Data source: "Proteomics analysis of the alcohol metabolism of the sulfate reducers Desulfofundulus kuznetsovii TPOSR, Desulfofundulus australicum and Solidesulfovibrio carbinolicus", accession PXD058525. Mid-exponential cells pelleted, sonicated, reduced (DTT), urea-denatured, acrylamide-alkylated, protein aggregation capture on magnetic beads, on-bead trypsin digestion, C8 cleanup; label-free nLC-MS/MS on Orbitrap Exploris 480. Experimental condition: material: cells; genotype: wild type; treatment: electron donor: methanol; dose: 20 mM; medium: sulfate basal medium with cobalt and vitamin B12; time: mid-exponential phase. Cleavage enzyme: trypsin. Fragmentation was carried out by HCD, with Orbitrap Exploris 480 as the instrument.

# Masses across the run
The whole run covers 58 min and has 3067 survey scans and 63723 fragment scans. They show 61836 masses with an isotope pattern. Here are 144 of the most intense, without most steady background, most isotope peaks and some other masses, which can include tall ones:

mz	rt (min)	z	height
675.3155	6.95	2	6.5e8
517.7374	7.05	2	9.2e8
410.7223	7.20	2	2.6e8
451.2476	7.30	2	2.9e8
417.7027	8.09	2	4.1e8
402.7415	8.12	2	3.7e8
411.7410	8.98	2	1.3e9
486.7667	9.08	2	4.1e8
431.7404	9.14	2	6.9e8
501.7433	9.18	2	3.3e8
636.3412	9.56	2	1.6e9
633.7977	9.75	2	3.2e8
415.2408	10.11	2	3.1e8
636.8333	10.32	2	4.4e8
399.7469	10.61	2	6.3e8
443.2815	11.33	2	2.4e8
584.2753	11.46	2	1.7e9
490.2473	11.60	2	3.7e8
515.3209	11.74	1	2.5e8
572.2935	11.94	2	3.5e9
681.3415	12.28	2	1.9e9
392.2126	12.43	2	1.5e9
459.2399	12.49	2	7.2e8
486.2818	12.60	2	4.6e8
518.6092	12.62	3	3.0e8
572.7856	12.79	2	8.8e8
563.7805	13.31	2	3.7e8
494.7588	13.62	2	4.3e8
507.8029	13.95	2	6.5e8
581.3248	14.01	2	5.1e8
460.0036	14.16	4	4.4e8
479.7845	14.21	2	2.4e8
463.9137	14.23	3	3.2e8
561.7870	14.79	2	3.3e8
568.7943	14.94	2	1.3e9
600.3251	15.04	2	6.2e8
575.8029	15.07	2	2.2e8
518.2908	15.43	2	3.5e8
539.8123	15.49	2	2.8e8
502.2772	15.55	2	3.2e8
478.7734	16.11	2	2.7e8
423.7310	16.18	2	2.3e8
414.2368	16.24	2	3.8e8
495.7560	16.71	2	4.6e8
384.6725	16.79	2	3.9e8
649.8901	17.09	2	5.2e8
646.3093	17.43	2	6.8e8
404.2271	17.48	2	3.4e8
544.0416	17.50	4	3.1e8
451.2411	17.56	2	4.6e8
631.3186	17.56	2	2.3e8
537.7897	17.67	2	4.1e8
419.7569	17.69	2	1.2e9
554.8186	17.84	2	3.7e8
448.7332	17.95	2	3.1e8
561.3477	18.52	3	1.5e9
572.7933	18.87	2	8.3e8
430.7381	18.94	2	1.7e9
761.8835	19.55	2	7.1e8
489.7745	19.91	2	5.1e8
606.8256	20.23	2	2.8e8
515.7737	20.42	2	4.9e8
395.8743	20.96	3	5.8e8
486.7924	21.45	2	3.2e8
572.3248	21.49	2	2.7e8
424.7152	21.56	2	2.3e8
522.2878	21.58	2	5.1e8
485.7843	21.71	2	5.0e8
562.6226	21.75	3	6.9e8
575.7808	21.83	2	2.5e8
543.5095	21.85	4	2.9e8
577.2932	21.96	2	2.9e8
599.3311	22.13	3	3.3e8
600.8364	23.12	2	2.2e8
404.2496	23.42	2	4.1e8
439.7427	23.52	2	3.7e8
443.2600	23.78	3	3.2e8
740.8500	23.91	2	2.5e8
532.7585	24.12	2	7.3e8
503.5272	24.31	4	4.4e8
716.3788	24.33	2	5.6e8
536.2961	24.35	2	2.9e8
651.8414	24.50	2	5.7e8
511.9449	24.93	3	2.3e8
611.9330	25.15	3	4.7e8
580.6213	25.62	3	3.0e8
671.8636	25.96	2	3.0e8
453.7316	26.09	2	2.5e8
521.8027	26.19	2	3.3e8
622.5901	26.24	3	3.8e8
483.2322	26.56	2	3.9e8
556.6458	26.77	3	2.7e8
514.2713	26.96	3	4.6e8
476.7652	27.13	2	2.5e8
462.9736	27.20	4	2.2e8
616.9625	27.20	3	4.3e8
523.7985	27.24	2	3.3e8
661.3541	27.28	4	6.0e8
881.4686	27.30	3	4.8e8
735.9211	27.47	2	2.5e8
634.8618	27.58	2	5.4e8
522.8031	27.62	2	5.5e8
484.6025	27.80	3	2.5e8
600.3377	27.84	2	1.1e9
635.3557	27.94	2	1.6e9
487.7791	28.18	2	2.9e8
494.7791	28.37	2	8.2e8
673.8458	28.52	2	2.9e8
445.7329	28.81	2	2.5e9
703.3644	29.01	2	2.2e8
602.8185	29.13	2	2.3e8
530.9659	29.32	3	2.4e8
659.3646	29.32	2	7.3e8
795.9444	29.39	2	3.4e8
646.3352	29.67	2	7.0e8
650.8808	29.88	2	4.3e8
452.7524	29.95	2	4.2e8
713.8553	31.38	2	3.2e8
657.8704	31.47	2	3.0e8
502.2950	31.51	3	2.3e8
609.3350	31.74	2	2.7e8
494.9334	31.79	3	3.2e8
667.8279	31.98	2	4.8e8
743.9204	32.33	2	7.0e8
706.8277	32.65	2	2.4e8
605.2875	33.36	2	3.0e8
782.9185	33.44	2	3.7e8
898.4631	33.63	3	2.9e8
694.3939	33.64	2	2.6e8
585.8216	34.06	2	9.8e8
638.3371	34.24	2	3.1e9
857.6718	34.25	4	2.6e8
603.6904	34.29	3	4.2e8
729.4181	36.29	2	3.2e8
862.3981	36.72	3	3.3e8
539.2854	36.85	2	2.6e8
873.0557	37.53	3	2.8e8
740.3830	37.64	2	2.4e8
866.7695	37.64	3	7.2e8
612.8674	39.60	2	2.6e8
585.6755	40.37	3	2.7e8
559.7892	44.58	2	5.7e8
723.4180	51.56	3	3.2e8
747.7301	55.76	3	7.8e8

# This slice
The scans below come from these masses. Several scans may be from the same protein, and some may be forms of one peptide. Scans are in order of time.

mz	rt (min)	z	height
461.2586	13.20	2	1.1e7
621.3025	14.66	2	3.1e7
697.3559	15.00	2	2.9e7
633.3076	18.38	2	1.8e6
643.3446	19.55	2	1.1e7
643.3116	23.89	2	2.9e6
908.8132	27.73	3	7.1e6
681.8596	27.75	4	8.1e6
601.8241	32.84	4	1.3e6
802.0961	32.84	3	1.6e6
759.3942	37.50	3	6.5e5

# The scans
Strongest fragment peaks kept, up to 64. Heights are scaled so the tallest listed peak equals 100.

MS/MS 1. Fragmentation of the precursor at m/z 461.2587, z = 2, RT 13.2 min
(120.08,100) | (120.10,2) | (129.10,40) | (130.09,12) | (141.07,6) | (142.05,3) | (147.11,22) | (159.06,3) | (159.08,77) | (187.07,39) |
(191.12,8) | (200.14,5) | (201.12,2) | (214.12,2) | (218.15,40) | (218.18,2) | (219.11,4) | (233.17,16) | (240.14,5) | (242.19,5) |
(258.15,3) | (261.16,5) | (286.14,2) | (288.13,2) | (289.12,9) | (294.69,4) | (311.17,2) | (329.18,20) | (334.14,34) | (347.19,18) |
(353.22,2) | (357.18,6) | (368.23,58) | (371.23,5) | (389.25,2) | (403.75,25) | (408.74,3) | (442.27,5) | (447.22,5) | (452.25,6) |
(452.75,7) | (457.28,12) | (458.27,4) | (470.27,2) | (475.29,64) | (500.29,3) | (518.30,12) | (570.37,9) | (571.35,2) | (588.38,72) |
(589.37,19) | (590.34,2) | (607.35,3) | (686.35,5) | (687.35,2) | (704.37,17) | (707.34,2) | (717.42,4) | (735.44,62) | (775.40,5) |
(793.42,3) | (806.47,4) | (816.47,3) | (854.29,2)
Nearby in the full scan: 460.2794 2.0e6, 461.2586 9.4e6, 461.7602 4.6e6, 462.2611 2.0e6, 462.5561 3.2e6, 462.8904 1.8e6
Match: DAFIKEAK
Reliability: 99%
Runners-up: none
Ion assignments:
(120.08,100) immonium F | (120.10,2) unassigned | (129.10,40) y1-H2O | (130.09,12) y1-NH3 | (141.07,6) unassigned | (142.05,3) unassigned | (147.11,22) y1 | (159.06,3) unassigned | (159.08,77) a2 | (187.07,39) b2 |
(191.12,8) int. AF-CO | (200.14,5) y2-H2O | (201.12,2) y2-NH3 | (214.12,2) unassigned | (218.15,40) y2 | (218.18,2) unassigned | (219.11,4) int. AF | (233.17,16) int. FI-CO | (240.14,5) int. KE-H2O | (242.19,5) int. IK |
(258.15,3) int. KE | (261.16,5) int. FI | (286.14,2) unassigned | (288.13,2) unassigned | (289.12,9) unassigned | (294.69,4) y5 2+ | (311.17,2) unassigned | (329.18,20) y3-H2O | (334.14,34) b3 | (347.19,18) y3 |
(353.22,2) int. IKE-H2O | (357.18,6) unassigned | (368.23,58) y6 2+ | (371.23,5) int. IKE | (389.25,2) int. FIK | (403.75,25) y7 2+ | (408.74,3) unassigned | (442.27,5) int. IKEA | (447.22,5) b4 | (452.25,6) parent-H2O 2+ |
(452.75,7) parent-NH3 2+ | (457.28,12) y4-H2O | (458.27,4) unassigned | (470.27,2) unassigned | (475.29,64) y4 | (500.29,3) unassigned | (518.30,12) int. FIKE | (570.37,9) y5-H2O | (571.35,2) y5-NH3 | (588.38,72) y5 |
(589.37,19) unassigned | (590.34,2) unassigned | (607.35,3) unassigned | (686.35,5) b6-H2O | (687.35,2) unassigned | (704.37,17) b6 | (707.34,2) unassigned | (717.42,4) unassigned | (735.44,62) y6 | (775.40,5) b7 |
(793.42,3) unassigned | (806.47,4) unassigned | (816.47,3) unassigned | (854.29,2) unassigned

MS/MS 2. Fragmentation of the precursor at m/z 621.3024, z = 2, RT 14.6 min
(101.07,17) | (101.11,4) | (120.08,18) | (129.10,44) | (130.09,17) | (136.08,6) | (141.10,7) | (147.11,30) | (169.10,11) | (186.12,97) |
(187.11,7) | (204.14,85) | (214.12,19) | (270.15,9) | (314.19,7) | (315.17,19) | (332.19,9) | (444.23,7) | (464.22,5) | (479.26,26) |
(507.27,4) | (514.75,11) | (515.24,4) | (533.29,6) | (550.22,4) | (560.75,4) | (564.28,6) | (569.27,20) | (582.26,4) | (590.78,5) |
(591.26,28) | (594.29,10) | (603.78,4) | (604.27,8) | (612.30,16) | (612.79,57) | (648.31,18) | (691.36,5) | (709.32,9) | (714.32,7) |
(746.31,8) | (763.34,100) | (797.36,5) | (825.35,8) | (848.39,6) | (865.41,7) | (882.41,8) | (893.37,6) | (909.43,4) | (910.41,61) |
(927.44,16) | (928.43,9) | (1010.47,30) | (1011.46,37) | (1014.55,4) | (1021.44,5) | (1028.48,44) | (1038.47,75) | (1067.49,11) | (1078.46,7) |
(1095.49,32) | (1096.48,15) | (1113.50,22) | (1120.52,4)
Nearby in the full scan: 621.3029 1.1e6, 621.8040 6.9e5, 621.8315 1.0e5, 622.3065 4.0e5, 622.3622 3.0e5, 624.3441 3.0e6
Match: NVYRDDFQGK
Reliability: 99%
Runners-up: none
Ion assignments:
(101.07,17) immonium Q | (101.11,4) immonium K | (120.08,18) immonium F | (129.10,44) y1-H2O | (130.09,17) y1-NH3 | (136.08,6) immonium Y | (141.10,7) unassigned | (147.11,30) y1 | (169.10,11) unassigned | (186.12,97) a2 |
(187.11,7) y2-NH3 | (204.14,85) y2 | (214.12,19) b2 | (270.15,9) unassigned | (314.19,7) y3-H2O | (315.17,19) y3-NH3 | (332.19,9) y3 | (444.23,7) unassigned | (464.22,5) unassigned | (479.26,26) y4 |
(507.27,4) unassigned | (514.75,11) y8 2+ | (515.24,4) unassigned | (533.29,6) b4 | (550.22,4) int. YRDD | (560.75,4) unassigned | (564.28,6) y9 2+ | (569.27,20) unassigned | (582.26,4) unassigned | (590.78,5) unassigned |
(591.26,28) unassigned | (594.29,10) y5 | (603.78,4) unassigned | (604.27,8) unassigned | (612.30,16) parent-H2O 2+ | (612.79,57) parent-NH3 2+ | (648.31,18) b5 | (691.36,5) unassigned | (709.32,9) y6 | (714.32,7) unassigned |
(746.31,8) b6-NH3 | (763.34,100) b6 | (797.36,5) unassigned | (825.35,8) unassigned | (848.39,6) y7-NH3 | (865.41,7) y7 | (882.41,8) a7 | (893.37,6) unassigned | (909.43,4) unassigned | (910.41,61) b7 |
(927.44,16) unassigned | (928.43,9) unassigned | (1010.47,30) y8-H2O | (1011.46,37) y8-NH3 | (1014.55,4) unassigned | (1021.44,5) b8-NH3 | (1028.48,44) y8 | (1038.47,75) b8 | (1067.49,11) a9 | (1078.46,7) b9-NH3 |
(1095.49,32) b9 | (1096.48,15) unassigned | (1113.50,22) unassigned | (1120.52,4) unassigned

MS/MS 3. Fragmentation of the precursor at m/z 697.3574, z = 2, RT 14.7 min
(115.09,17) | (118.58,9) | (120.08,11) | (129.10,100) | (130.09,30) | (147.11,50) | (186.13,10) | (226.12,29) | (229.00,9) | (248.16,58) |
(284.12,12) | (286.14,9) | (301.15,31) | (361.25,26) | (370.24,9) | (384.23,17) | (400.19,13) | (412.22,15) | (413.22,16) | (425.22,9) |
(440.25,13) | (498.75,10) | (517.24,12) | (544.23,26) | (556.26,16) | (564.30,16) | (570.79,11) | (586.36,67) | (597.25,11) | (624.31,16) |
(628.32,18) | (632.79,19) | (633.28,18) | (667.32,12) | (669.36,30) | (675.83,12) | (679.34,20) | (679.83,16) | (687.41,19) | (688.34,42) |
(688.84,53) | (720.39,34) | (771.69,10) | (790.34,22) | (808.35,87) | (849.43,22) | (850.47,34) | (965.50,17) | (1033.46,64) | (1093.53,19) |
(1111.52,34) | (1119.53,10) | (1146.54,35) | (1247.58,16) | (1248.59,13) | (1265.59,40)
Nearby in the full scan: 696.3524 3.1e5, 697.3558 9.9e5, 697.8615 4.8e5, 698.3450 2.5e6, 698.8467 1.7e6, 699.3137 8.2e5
Match: KGDQDYTPQLTK
Reliability: 99%
Runners-up: none
Ion assignments:
(115.09,17) unassigned | (118.58,9) unassigned | (120.08,11) unassigned | (129.10,100) y1-H2O | (130.09,30) y1-NH3 | (147.11,50) y1 | (186.13,10) b2 | (226.12,29) int. PQ | (229.00,9) unassigned | (248.16,58) y2 |
(284.12,12) b3-NH3 | (286.14,9) unassigned | (301.15,31) b3 | (361.25,26) y3 | (370.24,9) unassigned | (384.23,17) unassigned | (400.19,13) unassigned | (412.22,15) unassigned | (413.22,16) unassigned | (425.22,9) unassigned |
(440.25,13) int. TPQL | (498.75,10) unassigned | (517.24,12) b9 2+ | (544.23,26) b5 | (556.26,16) unassigned | (564.30,16) unassigned | (570.79,11) unassigned | (586.36,67) y5 | (597.25,11) unassigned | (624.31,16) b11 2+ |
(628.32,18) unassigned | (632.79,19) unassigned | (633.28,18) unassigned | (667.32,12) unassigned | (669.36,30) unassigned | (675.83,12) unassigned | (679.34,20) unassigned | (679.83,16) unassigned | (687.41,19) y6 | (688.34,42) parent-H2O 2+ |
(688.84,53) parent-NH3 2+ | (720.39,34) unassigned | (771.69,10) unassigned | (790.34,22) b7-H2O | (808.35,87) b7 | (849.43,22) unassigned | (850.47,34) y7 | (965.50,17) y8 | (1033.46,64) b9 | (1093.53,19) unassigned |
(1111.52,34) unassigned | (1119.53,10) unassigned | (1146.54,35) b10 | (1247.58,16) b11 | (1248.59,13) y11-NH3 | (1265.59,40) y11

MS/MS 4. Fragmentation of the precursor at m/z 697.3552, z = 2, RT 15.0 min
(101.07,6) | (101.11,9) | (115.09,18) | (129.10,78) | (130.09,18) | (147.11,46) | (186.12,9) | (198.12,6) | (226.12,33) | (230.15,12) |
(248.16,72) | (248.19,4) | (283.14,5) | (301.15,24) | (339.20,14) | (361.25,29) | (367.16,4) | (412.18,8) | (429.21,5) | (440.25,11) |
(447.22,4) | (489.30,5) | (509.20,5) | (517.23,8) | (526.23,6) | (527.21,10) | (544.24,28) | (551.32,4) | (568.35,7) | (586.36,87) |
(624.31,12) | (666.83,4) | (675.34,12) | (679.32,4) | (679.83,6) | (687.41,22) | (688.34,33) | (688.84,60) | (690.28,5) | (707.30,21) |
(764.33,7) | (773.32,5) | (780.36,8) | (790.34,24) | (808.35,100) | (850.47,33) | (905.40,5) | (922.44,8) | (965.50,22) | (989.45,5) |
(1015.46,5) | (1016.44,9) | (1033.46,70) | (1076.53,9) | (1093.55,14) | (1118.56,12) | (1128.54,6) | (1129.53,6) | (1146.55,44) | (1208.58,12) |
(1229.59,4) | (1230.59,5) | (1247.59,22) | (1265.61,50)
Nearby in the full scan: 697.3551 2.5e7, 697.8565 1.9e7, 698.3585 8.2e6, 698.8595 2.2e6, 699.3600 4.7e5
Same precursor as scan 3 and at about the same time. The peaks in common include scan 3's y1, y2, y3, y5, y6, y7, y8 and y11.
Match: KGDQDYTPQLTK
Reliability: 99%
Runners-up: none
Ion assignments:
(101.07,6) immonium Q | (101.11,9) a1 | (115.09,18) unassigned | (129.10,78) y1-H2O | (130.09,18) y1-NH3 | (147.11,46) y1 | (186.12,9) b2 | (198.12,6) int. PQ-CO | (226.12,33) int. PQ | (230.15,12) y2-H2O |
(248.16,72) y2 | (248.19,4) unassigned | (283.14,5) b3-H2O | (301.15,24) b3 | (339.20,14) int. PQL | (361.25,29) y3 | (367.16,4) unassigned | (412.18,8) b4-NH3 | (429.21,5) b4 | (440.25,11) int. TPQL |
(447.22,4) unassigned | (489.30,5) y4 | (509.20,5) unassigned | (517.23,8) b9 2+ | (526.23,6) b5-H2O | (527.21,10) b5-NH3 | (544.24,28) b5 | (551.32,4) unassigned | (568.35,7) y5-H2O | (586.36,87) y5 |
(624.31,12) b11 2+ | (666.83,4) unassigned | (675.34,12) unassigned | (679.32,4) unassigned | (679.83,6) unassigned | (687.41,22) y6 | (688.34,33) parent-H2O 2+ | (688.84,60) parent-NH3 2+ | (690.28,5) b6-NH3 | (707.30,21) b6 |
(764.33,7) unassigned | (773.32,5) unassigned | (780.36,8) a7 | (790.34,24) b7-H2O | (808.35,100) b7 | (850.47,33) y7 | (905.40,5) b8 | (922.44,8) unassigned | (965.50,22) y8 | (989.45,5) unassigned |
(1015.46,5) b9-H2O | (1016.44,9) b9-NH3 | (1033.46,70) b9 | (1076.53,9) y9-NH3 | (1093.55,14) y9 | (1118.56,12) unassigned | (1128.54,6) b10-H2O | (1129.53,6) b10-NH3 | (1146.55,44) b10 | (1208.58,12) y10 |
(1229.59,4) b11-H2O | (1230.59,5) b11-H2O 13C | (1247.59,22) b11 | (1265.61,50) y11

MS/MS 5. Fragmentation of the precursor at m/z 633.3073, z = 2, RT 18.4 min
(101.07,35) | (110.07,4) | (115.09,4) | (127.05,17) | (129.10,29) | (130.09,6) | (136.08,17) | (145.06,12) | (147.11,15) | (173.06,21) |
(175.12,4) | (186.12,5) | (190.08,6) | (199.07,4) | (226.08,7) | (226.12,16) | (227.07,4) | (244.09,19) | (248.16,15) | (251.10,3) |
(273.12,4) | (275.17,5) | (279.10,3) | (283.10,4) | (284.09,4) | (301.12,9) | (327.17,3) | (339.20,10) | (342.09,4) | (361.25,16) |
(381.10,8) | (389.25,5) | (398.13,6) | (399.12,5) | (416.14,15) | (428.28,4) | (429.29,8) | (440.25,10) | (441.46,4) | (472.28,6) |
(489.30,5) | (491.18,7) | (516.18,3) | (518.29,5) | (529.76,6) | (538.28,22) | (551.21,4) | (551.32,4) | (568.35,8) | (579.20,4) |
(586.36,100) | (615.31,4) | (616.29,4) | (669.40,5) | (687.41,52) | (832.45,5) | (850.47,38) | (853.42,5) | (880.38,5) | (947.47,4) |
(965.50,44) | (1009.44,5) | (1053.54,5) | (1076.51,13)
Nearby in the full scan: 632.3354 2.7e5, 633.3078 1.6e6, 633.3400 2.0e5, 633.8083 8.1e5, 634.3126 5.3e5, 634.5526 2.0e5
Against scan 4, this peptide measures about 128.10 Da lighter. Shared peaks include that scan's y1, y2, y3, y4, y5, y6, y7 and y8. Shifted by that mass: that scan's b3 to 173.06 (b2 here), b4 to 301.12 (b3 here), b5 to 416.14 (b4 here), b6 to 579.20 (b5 here).
Match: GDQDYTPQLTK
Reliability: 99%
Runners-up: none
Ion assignments:
(101.07,35) immonium Q | (110.07,4) unassigned | (115.09,4) unassigned | (127.05,17) unassigned | (129.10,29) y1-H2O | (130.09,6) y1-NH3 | (136.08,17) immonium Y | (145.06,12) a2 | (147.11,15) y1 | (173.06,21) b2 |
(175.12,4) unassigned | (186.12,5) unassigned | (190.08,6) unassigned | (199.07,4) unassigned | (226.08,7) unassigned | (226.12,16) int. PQ | (227.07,4) unassigned | (244.09,19) int. DQ | (248.16,15) y2 | (251.10,3) int. DY-CO |
(273.12,4) a3 | (275.17,5) unassigned | (279.10,3) int. DY | (283.10,4) b3-H2O | (284.09,4) b3-NH3 | (301.12,9) b3 | (327.17,3) int. TPQ | (339.20,10) int. PQL | (342.09,4) unassigned | (361.25,16) y3 |
(381.10,8) unassigned | (389.25,5) unassigned | (398.13,6) b4-H2O | (399.12,5) b4-NH3 | (416.14,15) b4 | (428.28,4) unassigned | (429.29,8) unassigned | (440.25,10) int. TPQL | (441.46,4) unassigned | (472.28,6) y4-NH3 |
(489.30,5) y4 | (491.18,7) unassigned | (516.18,3) unassigned | (518.29,5) unassigned | (529.76,6) unassigned | (538.28,22) y9-H2O 2+ | (551.21,4) a5 | (551.32,4) unassigned | (568.35,8) y5-H2O | (579.20,4) b5 |
(586.36,100) y5 | (615.31,4) unassigned | (616.29,4) unassigned | (669.40,5) y6-H2O | (687.41,52) y6 | (832.45,5) y7-H2O | (850.47,38) y7 | (853.42,5) unassigned | (880.38,5) unassigned | (947.47,4) unassigned |
(965.50,44) y8 | (1009.44,5) unassigned | (1053.54,5) unassigned | (1076.51,13) y9-NH3

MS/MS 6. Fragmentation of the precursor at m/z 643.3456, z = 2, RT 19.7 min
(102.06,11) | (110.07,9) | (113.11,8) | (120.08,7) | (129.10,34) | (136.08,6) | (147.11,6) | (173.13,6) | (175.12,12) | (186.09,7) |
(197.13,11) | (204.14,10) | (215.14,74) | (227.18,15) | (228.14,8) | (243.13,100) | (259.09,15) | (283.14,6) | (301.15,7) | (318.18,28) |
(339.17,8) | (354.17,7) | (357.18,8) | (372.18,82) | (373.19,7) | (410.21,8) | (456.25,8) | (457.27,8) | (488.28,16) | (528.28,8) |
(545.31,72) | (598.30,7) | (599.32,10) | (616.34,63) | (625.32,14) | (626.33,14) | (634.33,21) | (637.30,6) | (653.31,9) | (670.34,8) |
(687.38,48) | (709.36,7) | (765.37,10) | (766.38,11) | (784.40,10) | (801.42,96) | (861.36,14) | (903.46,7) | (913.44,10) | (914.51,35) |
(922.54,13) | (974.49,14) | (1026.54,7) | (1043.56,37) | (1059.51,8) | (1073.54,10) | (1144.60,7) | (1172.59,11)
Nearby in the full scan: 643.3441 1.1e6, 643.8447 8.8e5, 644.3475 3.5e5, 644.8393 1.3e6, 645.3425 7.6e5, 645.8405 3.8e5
Match: LEEINAAGGINGK
Reliability: 99%
Runners-up: none
Ion assignments:
(102.06,11) immonium E | (110.07,9) unassigned | (113.11,8) unassigned | (120.08,7) unassigned | (129.10,34) y1-H2O | (136.08,6) unassigned | (147.11,6) y1 | (173.13,6) unassigned | (175.12,12) unassigned | (186.09,7) int. NA |
(197.13,11) unassigned | (204.14,10) y2 | (215.14,74) a2 | (227.18,15) unassigned | (228.14,8) int. IN | (243.13,100) b2 | (259.09,15) int. EE | (283.14,6) unassigned | (301.15,7) y3-NH3 | (318.18,28) y3 |
(339.17,8) int. EIN-H2O | (354.17,7) b3-H2O | (357.18,8) int. EIN | (372.18,82) b3 | (373.19,7) unassigned | (410.21,8) unassigned | (456.25,8) unassigned | (457.27,8) unassigned | (488.28,16) y5 | (528.28,8) y6-NH3 |
(545.31,72) y6 | (598.30,7) unassigned | (599.32,10) y7-NH3 | (616.34,63) y7 | (625.32,14) unassigned | (626.33,14) unassigned | (634.33,21) parent-H2O 2+ | (637.30,6) unassigned | (653.31,9) b6-NH3 | (670.34,8) b6 |
(687.38,48) y8 | (709.36,7) unassigned | (765.37,10) unassigned | (766.38,11) unassigned | (784.40,10) y9-NH3 | (801.42,96) y9 | (861.36,14) unassigned | (903.46,7) unassigned | (913.44,10) unassigned | (914.51,35) y10 |
(922.54,13) unassigned | (974.49,14) unassigned | (1026.54,7) y11-NH3 | (1043.56,37) y11 | (1059.51,8) unassigned | (1073.54,10) unassigned | (1144.60,7) unassigned | (1172.59,11) y12

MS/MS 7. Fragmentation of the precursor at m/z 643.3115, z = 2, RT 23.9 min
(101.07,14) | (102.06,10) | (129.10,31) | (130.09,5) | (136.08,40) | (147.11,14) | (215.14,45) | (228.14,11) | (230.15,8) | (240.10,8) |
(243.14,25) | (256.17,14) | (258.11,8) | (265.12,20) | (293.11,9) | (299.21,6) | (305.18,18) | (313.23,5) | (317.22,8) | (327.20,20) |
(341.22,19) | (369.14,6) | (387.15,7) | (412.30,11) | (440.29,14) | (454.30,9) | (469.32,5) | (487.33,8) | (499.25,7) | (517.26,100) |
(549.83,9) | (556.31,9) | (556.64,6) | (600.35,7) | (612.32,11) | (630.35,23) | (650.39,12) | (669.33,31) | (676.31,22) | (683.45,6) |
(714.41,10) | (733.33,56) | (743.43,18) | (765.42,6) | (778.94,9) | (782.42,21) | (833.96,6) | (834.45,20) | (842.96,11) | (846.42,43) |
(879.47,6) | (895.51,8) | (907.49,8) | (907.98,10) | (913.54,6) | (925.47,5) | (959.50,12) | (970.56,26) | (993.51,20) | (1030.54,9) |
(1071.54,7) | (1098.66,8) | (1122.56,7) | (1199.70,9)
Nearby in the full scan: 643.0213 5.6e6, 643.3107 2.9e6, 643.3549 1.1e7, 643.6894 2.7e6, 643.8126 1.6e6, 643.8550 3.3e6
Match: YENNDYGIGLK
Reliability: 99%
Runners-up: none
Ion assignments:
(101.07,14) unassigned | (102.06,10) immonium E | (129.10,31) y1-H2O | (130.09,5) y1-NH3 | (136.08,40) immonium Y | (147.11,14) y1 | (215.14,45) unassigned | (228.14,11) unassigned | (230.15,8) unassigned | (240.10,8) unassigned |
(243.14,25) unassigned | (256.17,14) unassigned | (258.11,8) unassigned | (265.12,20) a2 | (293.11,9) b2 | (299.21,6) y3-H2O | (305.18,18) unassigned | (313.23,5) unassigned | (317.22,8) y3 | (327.20,20) unassigned |
(341.22,19) unassigned | (369.14,6) unassigned | (387.15,7) unassigned | (412.30,11) y4-H2O | (440.29,14) unassigned | (454.30,9) unassigned | (469.32,5) unassigned | (487.33,8) y5 | (499.25,7) unassigned | (517.26,100) unassigned |
(549.83,9) unassigned | (556.31,9) unassigned | (556.64,6) unassigned | (600.35,7) unassigned | (612.32,11) unassigned | (630.35,23) unassigned | (650.39,12) y6 | (669.33,31) unassigned | (676.31,22) unassigned | (683.45,6) unassigned |
(714.41,10) unassigned | (733.33,56) unassigned | (743.43,18) unassigned | (765.42,6) y7 | (778.94,9) unassigned | (782.42,21) unassigned | (833.96,6) unassigned | (834.45,20) unassigned | (842.96,11) unassigned | (846.42,43) unassigned |
(879.47,6) y8 | (895.51,8) unassigned | (907.49,8) unassigned | (907.98,10) unassigned | (913.54,6) unassigned | (925.47,5) unassigned | (959.50,12) unassigned | (970.56,26) unassigned | (993.51,20) y9 | (1030.54,9) unassigned |
(1071.54,7) unassigned | (1098.66,8) unassigned | (1122.56,7) unassigned | (1199.70,9) unassigned

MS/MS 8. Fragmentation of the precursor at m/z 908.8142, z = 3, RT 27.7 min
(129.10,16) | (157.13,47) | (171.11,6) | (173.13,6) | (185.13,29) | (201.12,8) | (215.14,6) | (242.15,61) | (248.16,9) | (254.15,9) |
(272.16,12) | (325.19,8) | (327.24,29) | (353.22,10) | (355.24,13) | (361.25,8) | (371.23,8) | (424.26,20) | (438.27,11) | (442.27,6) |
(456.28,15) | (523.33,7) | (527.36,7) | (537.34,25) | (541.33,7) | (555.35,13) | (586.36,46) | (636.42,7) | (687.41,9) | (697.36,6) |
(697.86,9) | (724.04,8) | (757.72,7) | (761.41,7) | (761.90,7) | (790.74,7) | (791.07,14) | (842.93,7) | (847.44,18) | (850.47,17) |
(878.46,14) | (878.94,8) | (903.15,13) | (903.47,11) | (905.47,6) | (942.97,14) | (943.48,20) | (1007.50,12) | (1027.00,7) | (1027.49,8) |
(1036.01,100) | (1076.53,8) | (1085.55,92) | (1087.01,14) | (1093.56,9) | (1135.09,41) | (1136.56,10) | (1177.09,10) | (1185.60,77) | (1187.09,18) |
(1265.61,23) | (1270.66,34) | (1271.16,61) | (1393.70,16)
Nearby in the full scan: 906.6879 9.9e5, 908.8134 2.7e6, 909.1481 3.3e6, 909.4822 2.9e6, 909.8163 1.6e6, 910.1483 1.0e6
Against scan 3, this peptide measures about 1330.72 Da heavier. The peaks in common include scan 3's y2, y3, y5, y6, y7 and y11.
Match: ALGLTVVGEEAYKKGDQDYTPQLTK
Reliability: 99%
Runners-up: none
Ion assignments:
(129.10,16) y1-H2O | (157.13,47) a2 | (171.11,6) int. LG | (173.13,6) int. TV-CO | (185.13,29) b2 | (201.12,8) int. TV | (215.14,6) int. LT | (242.15,61) b3 | (248.16,9) y2 | (254.15,9) int. GLT-H2O |
(272.16,12) int. GLT | (325.19,8) unassigned | (327.24,29) a4 | (353.22,10) unassigned | (355.24,13) b4 | (361.25,8) y3 | (371.23,8) int. GLTV | (424.26,20) unassigned | (438.27,11) b5-H2O | (442.27,6) unassigned |
(456.28,15) b5 | (523.33,7) unassigned | (527.36,7) a6 | (537.34,25) b6-H2O | (541.33,7) unassigned | (555.35,13) b6 | (586.36,46) y5 | (636.42,7) b7-H2O | (687.41,9) y6 | (697.36,6) y12 2+ |
(697.86,9) y12 2+ 13C | (724.04,8) unassigned | (757.72,7) unassigned | (761.41,7) y13 2+ | (761.90,7) y13 2+ 13C | (790.74,7) unassigned | (791.07,14) unassigned | (842.93,7) y14 2+ | (847.44,18) y23 3+ | (850.47,17) y7 |
(878.46,14) y15 2+ | (878.94,8) unassigned | (903.15,13) unassigned | (903.47,11) unassigned | (905.47,6) unassigned | (942.97,14) y16 2+ | (943.48,20) y16 2+ 13C | (1007.50,12) y17 2+ | (1027.00,7) y18-H2O 2+ | (1027.49,8) y18-NH3 2+ |
(1036.01,100) y18 2+ | (1076.53,8) y9-NH3 | (1085.55,92) y19 2+ | (1087.01,14) unassigned | (1093.56,9) y9 | (1135.09,41) y20 2+ | (1136.56,10) unassigned | (1177.09,10) y21-NH3 2+ | (1185.60,77) y21 2+ | (1187.09,18) unassigned |
(1265.61,23) y11 | (1270.66,34) y23 2+ | (1271.16,61) y23 2+ 13C | (1393.70,16) y12

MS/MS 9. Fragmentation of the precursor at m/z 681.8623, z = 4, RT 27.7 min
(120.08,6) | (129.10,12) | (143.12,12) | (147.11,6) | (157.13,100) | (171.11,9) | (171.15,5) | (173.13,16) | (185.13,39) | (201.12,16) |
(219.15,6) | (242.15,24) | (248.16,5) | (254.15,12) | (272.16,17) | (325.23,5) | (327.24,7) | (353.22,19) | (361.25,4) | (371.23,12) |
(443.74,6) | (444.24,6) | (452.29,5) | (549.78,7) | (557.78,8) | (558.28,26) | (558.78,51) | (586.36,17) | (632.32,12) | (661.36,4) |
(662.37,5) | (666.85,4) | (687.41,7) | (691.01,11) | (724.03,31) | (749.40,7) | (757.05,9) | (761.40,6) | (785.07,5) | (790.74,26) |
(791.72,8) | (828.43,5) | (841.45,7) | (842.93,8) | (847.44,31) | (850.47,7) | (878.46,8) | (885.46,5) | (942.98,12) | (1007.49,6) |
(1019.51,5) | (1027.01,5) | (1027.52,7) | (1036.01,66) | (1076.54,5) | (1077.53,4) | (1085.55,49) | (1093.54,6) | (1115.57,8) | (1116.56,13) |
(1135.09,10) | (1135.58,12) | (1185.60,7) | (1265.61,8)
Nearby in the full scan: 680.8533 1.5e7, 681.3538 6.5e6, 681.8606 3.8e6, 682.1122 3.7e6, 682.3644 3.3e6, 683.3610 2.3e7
Same neutral mass as scan 8, in a different charge state and at about the same time. Shared peaks include scan 8's y15 2+, y16 2+, y17 2+, y18 2+, y19 2+, y20 2+, y21 2+ and y23 3+.
Match: ALGLTVVGEEAYKKGDQDYTPQLTK
Reliability: 99%
Runners-up: none
Ion assignments:
(120.08,6) unassigned | (129.10,12) y1-H2O | (143.12,12) int. LG-CO | (147.11,6) y1 | (157.13,100) a2 | (171.11,9) int. LG | (171.15,5) unassigned | (173.13,16) int. TV-CO | (185.13,39) b2 | (201.12,16) int. TV |
(219.15,6) unassigned | (242.15,24) b3 | (248.16,5) y2 | (254.15,12) int. GLT-H2O | (272.16,17) int. GLT | (325.23,5) unassigned | (327.24,7) unassigned | (353.22,19) unassigned | (361.25,4) y3 | (371.23,12) int. GLTV |
(443.74,6) unassigned | (444.24,6) unassigned | (452.29,5) unassigned | (549.78,7) unassigned | (557.78,8) unassigned | (558.28,26) unassigned | (558.78,51) unassigned | (586.36,17) y5 | (632.32,12) unassigned | (661.36,4) unassigned |
(662.37,5) unassigned | (666.85,4) unassigned | (687.41,7) y6 | (691.01,11) y18 3+ | (724.03,31) y19 3+ | (749.40,7) unassigned | (757.05,9) y20 3+ | (761.40,6) y13 2+ | (785.07,5) unassigned | (790.74,26) y21 3+ |
(791.72,8) unassigned | (828.43,5) y22 3+ | (841.45,7) unassigned | (842.93,8) y14 2+ | (847.44,31) y23 3+ | (850.47,7) y7 | (878.46,8) y15 2+ | (885.46,5) unassigned | (942.98,12) y16 2+ | (1007.49,6) y17 2+ |
(1019.51,5) b19 2+ | (1027.01,5) y18-H2O 2+ | (1027.52,7) unassigned | (1036.01,66) y18 2+ | (1076.54,5) y9-NH3 | (1077.53,4) unassigned | (1085.55,49) y19 2+ | (1093.54,6) unassigned | (1115.57,8) unassigned | (1116.56,13) unassigned |
(1135.09,10) y20 2+ | (1135.58,12) unassigned | (1185.60,7) y21 2+ | (1265.61,8) y11

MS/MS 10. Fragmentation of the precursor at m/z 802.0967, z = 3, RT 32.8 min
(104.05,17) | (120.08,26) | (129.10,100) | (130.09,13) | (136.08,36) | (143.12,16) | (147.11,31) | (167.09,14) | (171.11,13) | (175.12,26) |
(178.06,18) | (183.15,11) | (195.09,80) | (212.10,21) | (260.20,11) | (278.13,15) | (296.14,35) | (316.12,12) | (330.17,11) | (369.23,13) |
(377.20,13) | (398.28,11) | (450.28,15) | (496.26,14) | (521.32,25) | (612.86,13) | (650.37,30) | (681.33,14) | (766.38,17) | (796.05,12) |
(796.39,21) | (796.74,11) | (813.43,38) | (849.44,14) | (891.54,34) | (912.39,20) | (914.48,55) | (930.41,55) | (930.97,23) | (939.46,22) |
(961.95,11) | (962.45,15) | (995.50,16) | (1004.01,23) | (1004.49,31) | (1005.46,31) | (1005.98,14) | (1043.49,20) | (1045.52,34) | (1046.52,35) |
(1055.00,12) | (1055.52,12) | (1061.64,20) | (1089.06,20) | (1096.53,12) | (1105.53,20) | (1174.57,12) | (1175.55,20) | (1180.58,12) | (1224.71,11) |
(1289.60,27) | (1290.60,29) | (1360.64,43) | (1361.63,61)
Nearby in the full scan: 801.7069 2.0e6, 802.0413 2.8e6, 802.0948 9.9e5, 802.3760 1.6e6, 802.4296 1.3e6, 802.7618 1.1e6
Match: KVAVFYENNDYGIGLKDAFIK
Reliability: 90%
Runners-up: none
Ion assignments:
(104.05,17) unassigned | (120.08,26) immonium F | (129.10,100) y1-H2O | (130.09,13) y1-NH3 | (136.08,36) immonium Y | (143.12,16) unassigned | (147.11,31) y1 | (167.09,14) unassigned | (171.11,13) unassigned | (175.12,26) unassigned |
(178.06,18) unassigned | (183.15,11) unassigned | (195.09,80) unassigned | (212.10,21) unassigned | (260.20,11) y2 | (278.13,15) unassigned | (296.14,35) unassigned | (316.12,12) unassigned | (330.17,11) unassigned | (369.23,13) unassigned |
(377.20,13) unassigned | (398.28,11) b4 | (450.28,15) unassigned | (496.26,14) unassigned | (521.32,25) unassigned | (612.86,13) y11 2+ | (650.37,30) unassigned | (681.33,14) unassigned | (766.38,17) unassigned | (796.05,12) unassigned |
(796.39,21) unassigned | (796.74,11) unassigned | (813.43,38) unassigned | (849.44,14) unassigned | (891.54,34) y8 | (912.39,20) unassigned | (914.48,55) unassigned | (930.41,55) unassigned | (930.97,23) unassigned | (939.46,22) unassigned |
(961.95,11) unassigned | (962.45,15) unassigned | (995.50,16) y17-NH3 2+ | (1004.01,23) y17 2+ | (1004.49,31) unassigned | (1005.46,31) unassigned | (1005.98,14) unassigned | (1043.49,20) unassigned | (1045.52,34) unassigned | (1046.52,35) unassigned |
(1055.00,12) unassigned | (1055.52,12) unassigned | (1061.64,20) y10 | (1089.06,20) y19 2+ | (1096.53,12) unassigned | (1105.53,20) unassigned | (1174.57,12) unassigned | (1175.55,20) unassigned | (1180.58,12) b10 | (1224.71,11) y11 |
(1289.60,27) unassigned | (1290.60,29) unassigned | (1360.64,43) unassigned | (1361.63,61) unassigned

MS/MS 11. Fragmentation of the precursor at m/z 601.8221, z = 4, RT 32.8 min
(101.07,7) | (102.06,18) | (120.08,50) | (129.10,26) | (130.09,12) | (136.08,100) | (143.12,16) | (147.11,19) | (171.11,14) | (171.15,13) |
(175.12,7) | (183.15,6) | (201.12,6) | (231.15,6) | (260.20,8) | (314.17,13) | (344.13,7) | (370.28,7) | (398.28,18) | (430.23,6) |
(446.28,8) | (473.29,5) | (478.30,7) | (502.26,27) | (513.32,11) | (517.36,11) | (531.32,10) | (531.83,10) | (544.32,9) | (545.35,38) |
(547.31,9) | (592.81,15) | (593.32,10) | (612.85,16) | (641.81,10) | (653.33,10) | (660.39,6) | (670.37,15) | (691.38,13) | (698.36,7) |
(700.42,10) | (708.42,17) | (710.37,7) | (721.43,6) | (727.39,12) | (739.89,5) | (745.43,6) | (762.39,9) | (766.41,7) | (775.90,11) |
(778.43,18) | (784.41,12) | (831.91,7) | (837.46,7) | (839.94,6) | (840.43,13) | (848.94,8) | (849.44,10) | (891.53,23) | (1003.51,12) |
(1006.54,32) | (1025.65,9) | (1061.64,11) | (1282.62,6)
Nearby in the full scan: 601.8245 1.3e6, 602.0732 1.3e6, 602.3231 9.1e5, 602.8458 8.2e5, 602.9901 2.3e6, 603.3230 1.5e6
The same neutral mass as scan 10, in a different charge state and at about the same time. Recurring here: scan 10's b4, y1, y2, y8, y10 and y11 2+.
Match: KVAVFYENNDYGIGLKDAFIK
Reliability: 99%
Runners-up: none
Ion assignments:
(101.07,7) unassigned | (102.06,18) immonium E | (120.08,50) immonium F | (129.10,26) y1-H2O | (130.09,12) y1-NH3 | (136.08,100) immonium Y | (143.12,16) int. VA-CO | (147.11,19) y1 | (171.11,14) int. VA | (171.15,13) unassigned |
(175.12,7) unassigned | (183.15,6) unassigned | (201.12,6) unassigned | (231.15,6) unassigned | (260.20,8) y2 | (314.17,13) unassigned | (344.13,7) unassigned | (370.28,7) a4 | (398.28,18) b4 | (430.23,6) unassigned |
(446.28,8) y8 2+ | (473.29,5) unassigned | (478.30,7) y4 | (502.26,27) unassigned | (513.32,11) unassigned | (517.36,11) a5 | (531.32,10) y10 2+ | (531.83,10) y10 2+ 13C | (544.32,9) unassigned | (545.35,38) b5 |
(547.31,9) unassigned | (592.81,15) unassigned | (593.32,10) unassigned | (612.85,16) y11 2+ | (641.81,10) unassigned | (653.33,10) unassigned | (660.39,6) unassigned | (670.37,15) y12 2+ | (691.38,13) b6-NH3 | (698.36,7) unassigned |
(700.42,10) unassigned | (708.42,17) b6 | (710.37,7) unassigned | (721.43,6) y6 | (727.39,12) y13 2+ | (739.89,5) unassigned | (745.43,6) unassigned | (762.39,9) unassigned | (766.41,7) unassigned | (775.90,11) y14-NH3 2+ |
(778.43,18) unassigned | (784.41,12) y14 2+ | (831.91,7) unassigned | (837.46,7) b7 | (839.94,6) y15-H2O 2+ | (840.43,13) y15-NH3 2+ | (848.94,8) y15 2+ | (849.44,10) y15 2+ 13C | (891.53,23) y8 | (1003.51,12) unassigned |
(1006.54,32) unassigned | (1025.65,9) unassigned | (1061.64,11) y10 | (1282.62,6) unassigned

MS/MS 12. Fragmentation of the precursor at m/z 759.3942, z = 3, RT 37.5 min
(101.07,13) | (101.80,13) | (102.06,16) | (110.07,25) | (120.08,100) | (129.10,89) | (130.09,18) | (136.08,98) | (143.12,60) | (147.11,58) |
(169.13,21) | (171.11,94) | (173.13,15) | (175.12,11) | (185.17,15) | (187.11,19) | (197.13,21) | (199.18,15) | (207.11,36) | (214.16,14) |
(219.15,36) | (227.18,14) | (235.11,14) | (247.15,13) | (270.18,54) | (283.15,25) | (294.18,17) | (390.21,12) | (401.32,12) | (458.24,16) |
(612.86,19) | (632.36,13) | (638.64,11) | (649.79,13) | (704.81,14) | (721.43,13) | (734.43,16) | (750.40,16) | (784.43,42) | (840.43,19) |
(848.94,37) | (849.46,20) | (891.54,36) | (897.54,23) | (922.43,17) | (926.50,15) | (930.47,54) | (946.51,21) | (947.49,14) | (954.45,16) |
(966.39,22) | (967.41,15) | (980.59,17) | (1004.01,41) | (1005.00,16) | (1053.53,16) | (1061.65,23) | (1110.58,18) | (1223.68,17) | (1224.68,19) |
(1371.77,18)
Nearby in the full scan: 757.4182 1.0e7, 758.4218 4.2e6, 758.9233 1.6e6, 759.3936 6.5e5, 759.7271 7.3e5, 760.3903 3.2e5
Compared with scan 11, the neutral mass is about 128.10 Da lighter. The peaks in common include that scan's y1, y6, y8, y10, y11 2+, y14 2+ and y15 2+. Shifted by that mass: scan 11's b4 to 270.18 (b3 here).
Match: VAVFYENNDYGIGLKDAFIK
Reliability: 90%
Runners-up: none
Ion assignments:
(101.07,13) unassigned | (101.80,13) unassigned | (102.06,16) immonium E | (110.07,25) unassigned | (120.08,100) immonium F | (129.10,89) y1-H2O | (130.09,18) y1-NH3 | (136.08,98) immonium Y | (143.12,60) a2 | (147.11,58) y1 |
(169.13,21) unassigned | (171.11,94) b2 | (173.13,15) unassigned | (175.12,11) unassigned | (185.17,15) unassigned | (187.11,19) unassigned | (197.13,21) unassigned | (199.18,15) unassigned | (207.11,36) unassigned | (214.16,14) unassigned |
(219.15,36) int. VF-CO | (227.18,14) unassigned | (235.11,14) unassigned | (247.15,13) int. VF | (270.18,54) b3 | (283.15,25) unassigned | (294.18,17) unassigned | (390.21,12) unassigned | (401.32,12) unassigned | (458.24,16) unassigned |
(612.86,19) y11 2+ | (632.36,13) unassigned | (638.64,11) unassigned | (649.79,13) unassigned | (704.81,14) unassigned | (721.43,13) y6 | (734.43,16) unassigned | (750.40,16) unassigned | (784.43,42) y14 2+ | (840.43,19) y15-NH3 2+ |
(848.94,37) y15 2+ | (849.46,20) unassigned | (891.54,36) y8 | (897.54,23) unassigned | (922.43,17) unassigned | (926.50,15) unassigned | (930.47,54) y16 2+ | (946.51,21) unassigned | (947.49,14) unassigned | (954.45,16) unassigned |
(966.39,22) unassigned | (967.41,15) unassigned | (980.59,17) unassigned | (1004.01,41) y17 2+ | (1005.00,16) unassigned | (1053.53,16) y18 2+ | (1061.65,23) y10 | (1110.58,18) unassigned | (1223.68,17) unassigned | (1224.68,19) y11 |
(1371.77,18) unassigned

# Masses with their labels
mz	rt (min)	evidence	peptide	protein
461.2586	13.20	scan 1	DAFIKEAK	Branched chain amino acid ABC transporter substrate-binding protein (A0A4P6HKD2)
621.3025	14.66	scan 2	NVYRDDFQGK	Branched chain amino acid ABC transporter substrate-binding protein (A0A4P6HKD2)
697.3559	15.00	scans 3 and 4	KGDQDYTPQLTK	Branched chain amino acid ABC transporter substrate-binding protein (A0A4P6HKD2)
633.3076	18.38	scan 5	GDQDYTPQLTK	Branched chain amino acid ABC transporter substrate-binding protein (A0A4P6HKD2)
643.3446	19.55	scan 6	LEEINAAGGINGK	Branched chain amino acid ABC transporter substrate-binding protein (A0A4P6HKD2)
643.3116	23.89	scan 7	YENNDYGIGLK	Branched chain amino acid ABC transporter substrate-binding protein (A0A4P6HKD2)
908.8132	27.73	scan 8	ALGLTVVGEEAYKKGDQDYTPQLTK	Branched chain amino acid ABC transporter substrate-binding protein (A0A4P6HKD2)
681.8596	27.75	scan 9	ALGLTVVGEEAYKKGDQDYTPQLTK	Branched chain amino acid ABC transporter substrate-binding protein (A0A4P6HKD2)
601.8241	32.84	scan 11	KVAVFYENNDYGIGLKDAFIK	Branched chain amino acid ABC transporter substrate-binding protein (A0A4P6HKD2)
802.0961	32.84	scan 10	KVAVFYENNDYGIGLKDAFIK	Branched chain amino acid ABC transporter substrate-binding protein (A0A4P6HKD2)
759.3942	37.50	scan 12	VAVFYENNDYGIGLKDAFIK	Branched chain amino acid ABC transporter substrate-binding protein (A0A4P6HKD2)

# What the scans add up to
- Scans 1, 2, 3, 4, 5, 6, 7, 8, 9, 10, 11 and 12: 9 peptides of Branched chain amino acid ABC transporter substrate-binding protein (C3Y92_10800, A0A4P6HKD2, Solidesulfovibrio carbinolicus). These scans cover residues 59-71, 152-161 and 175-223 of its 388 residues.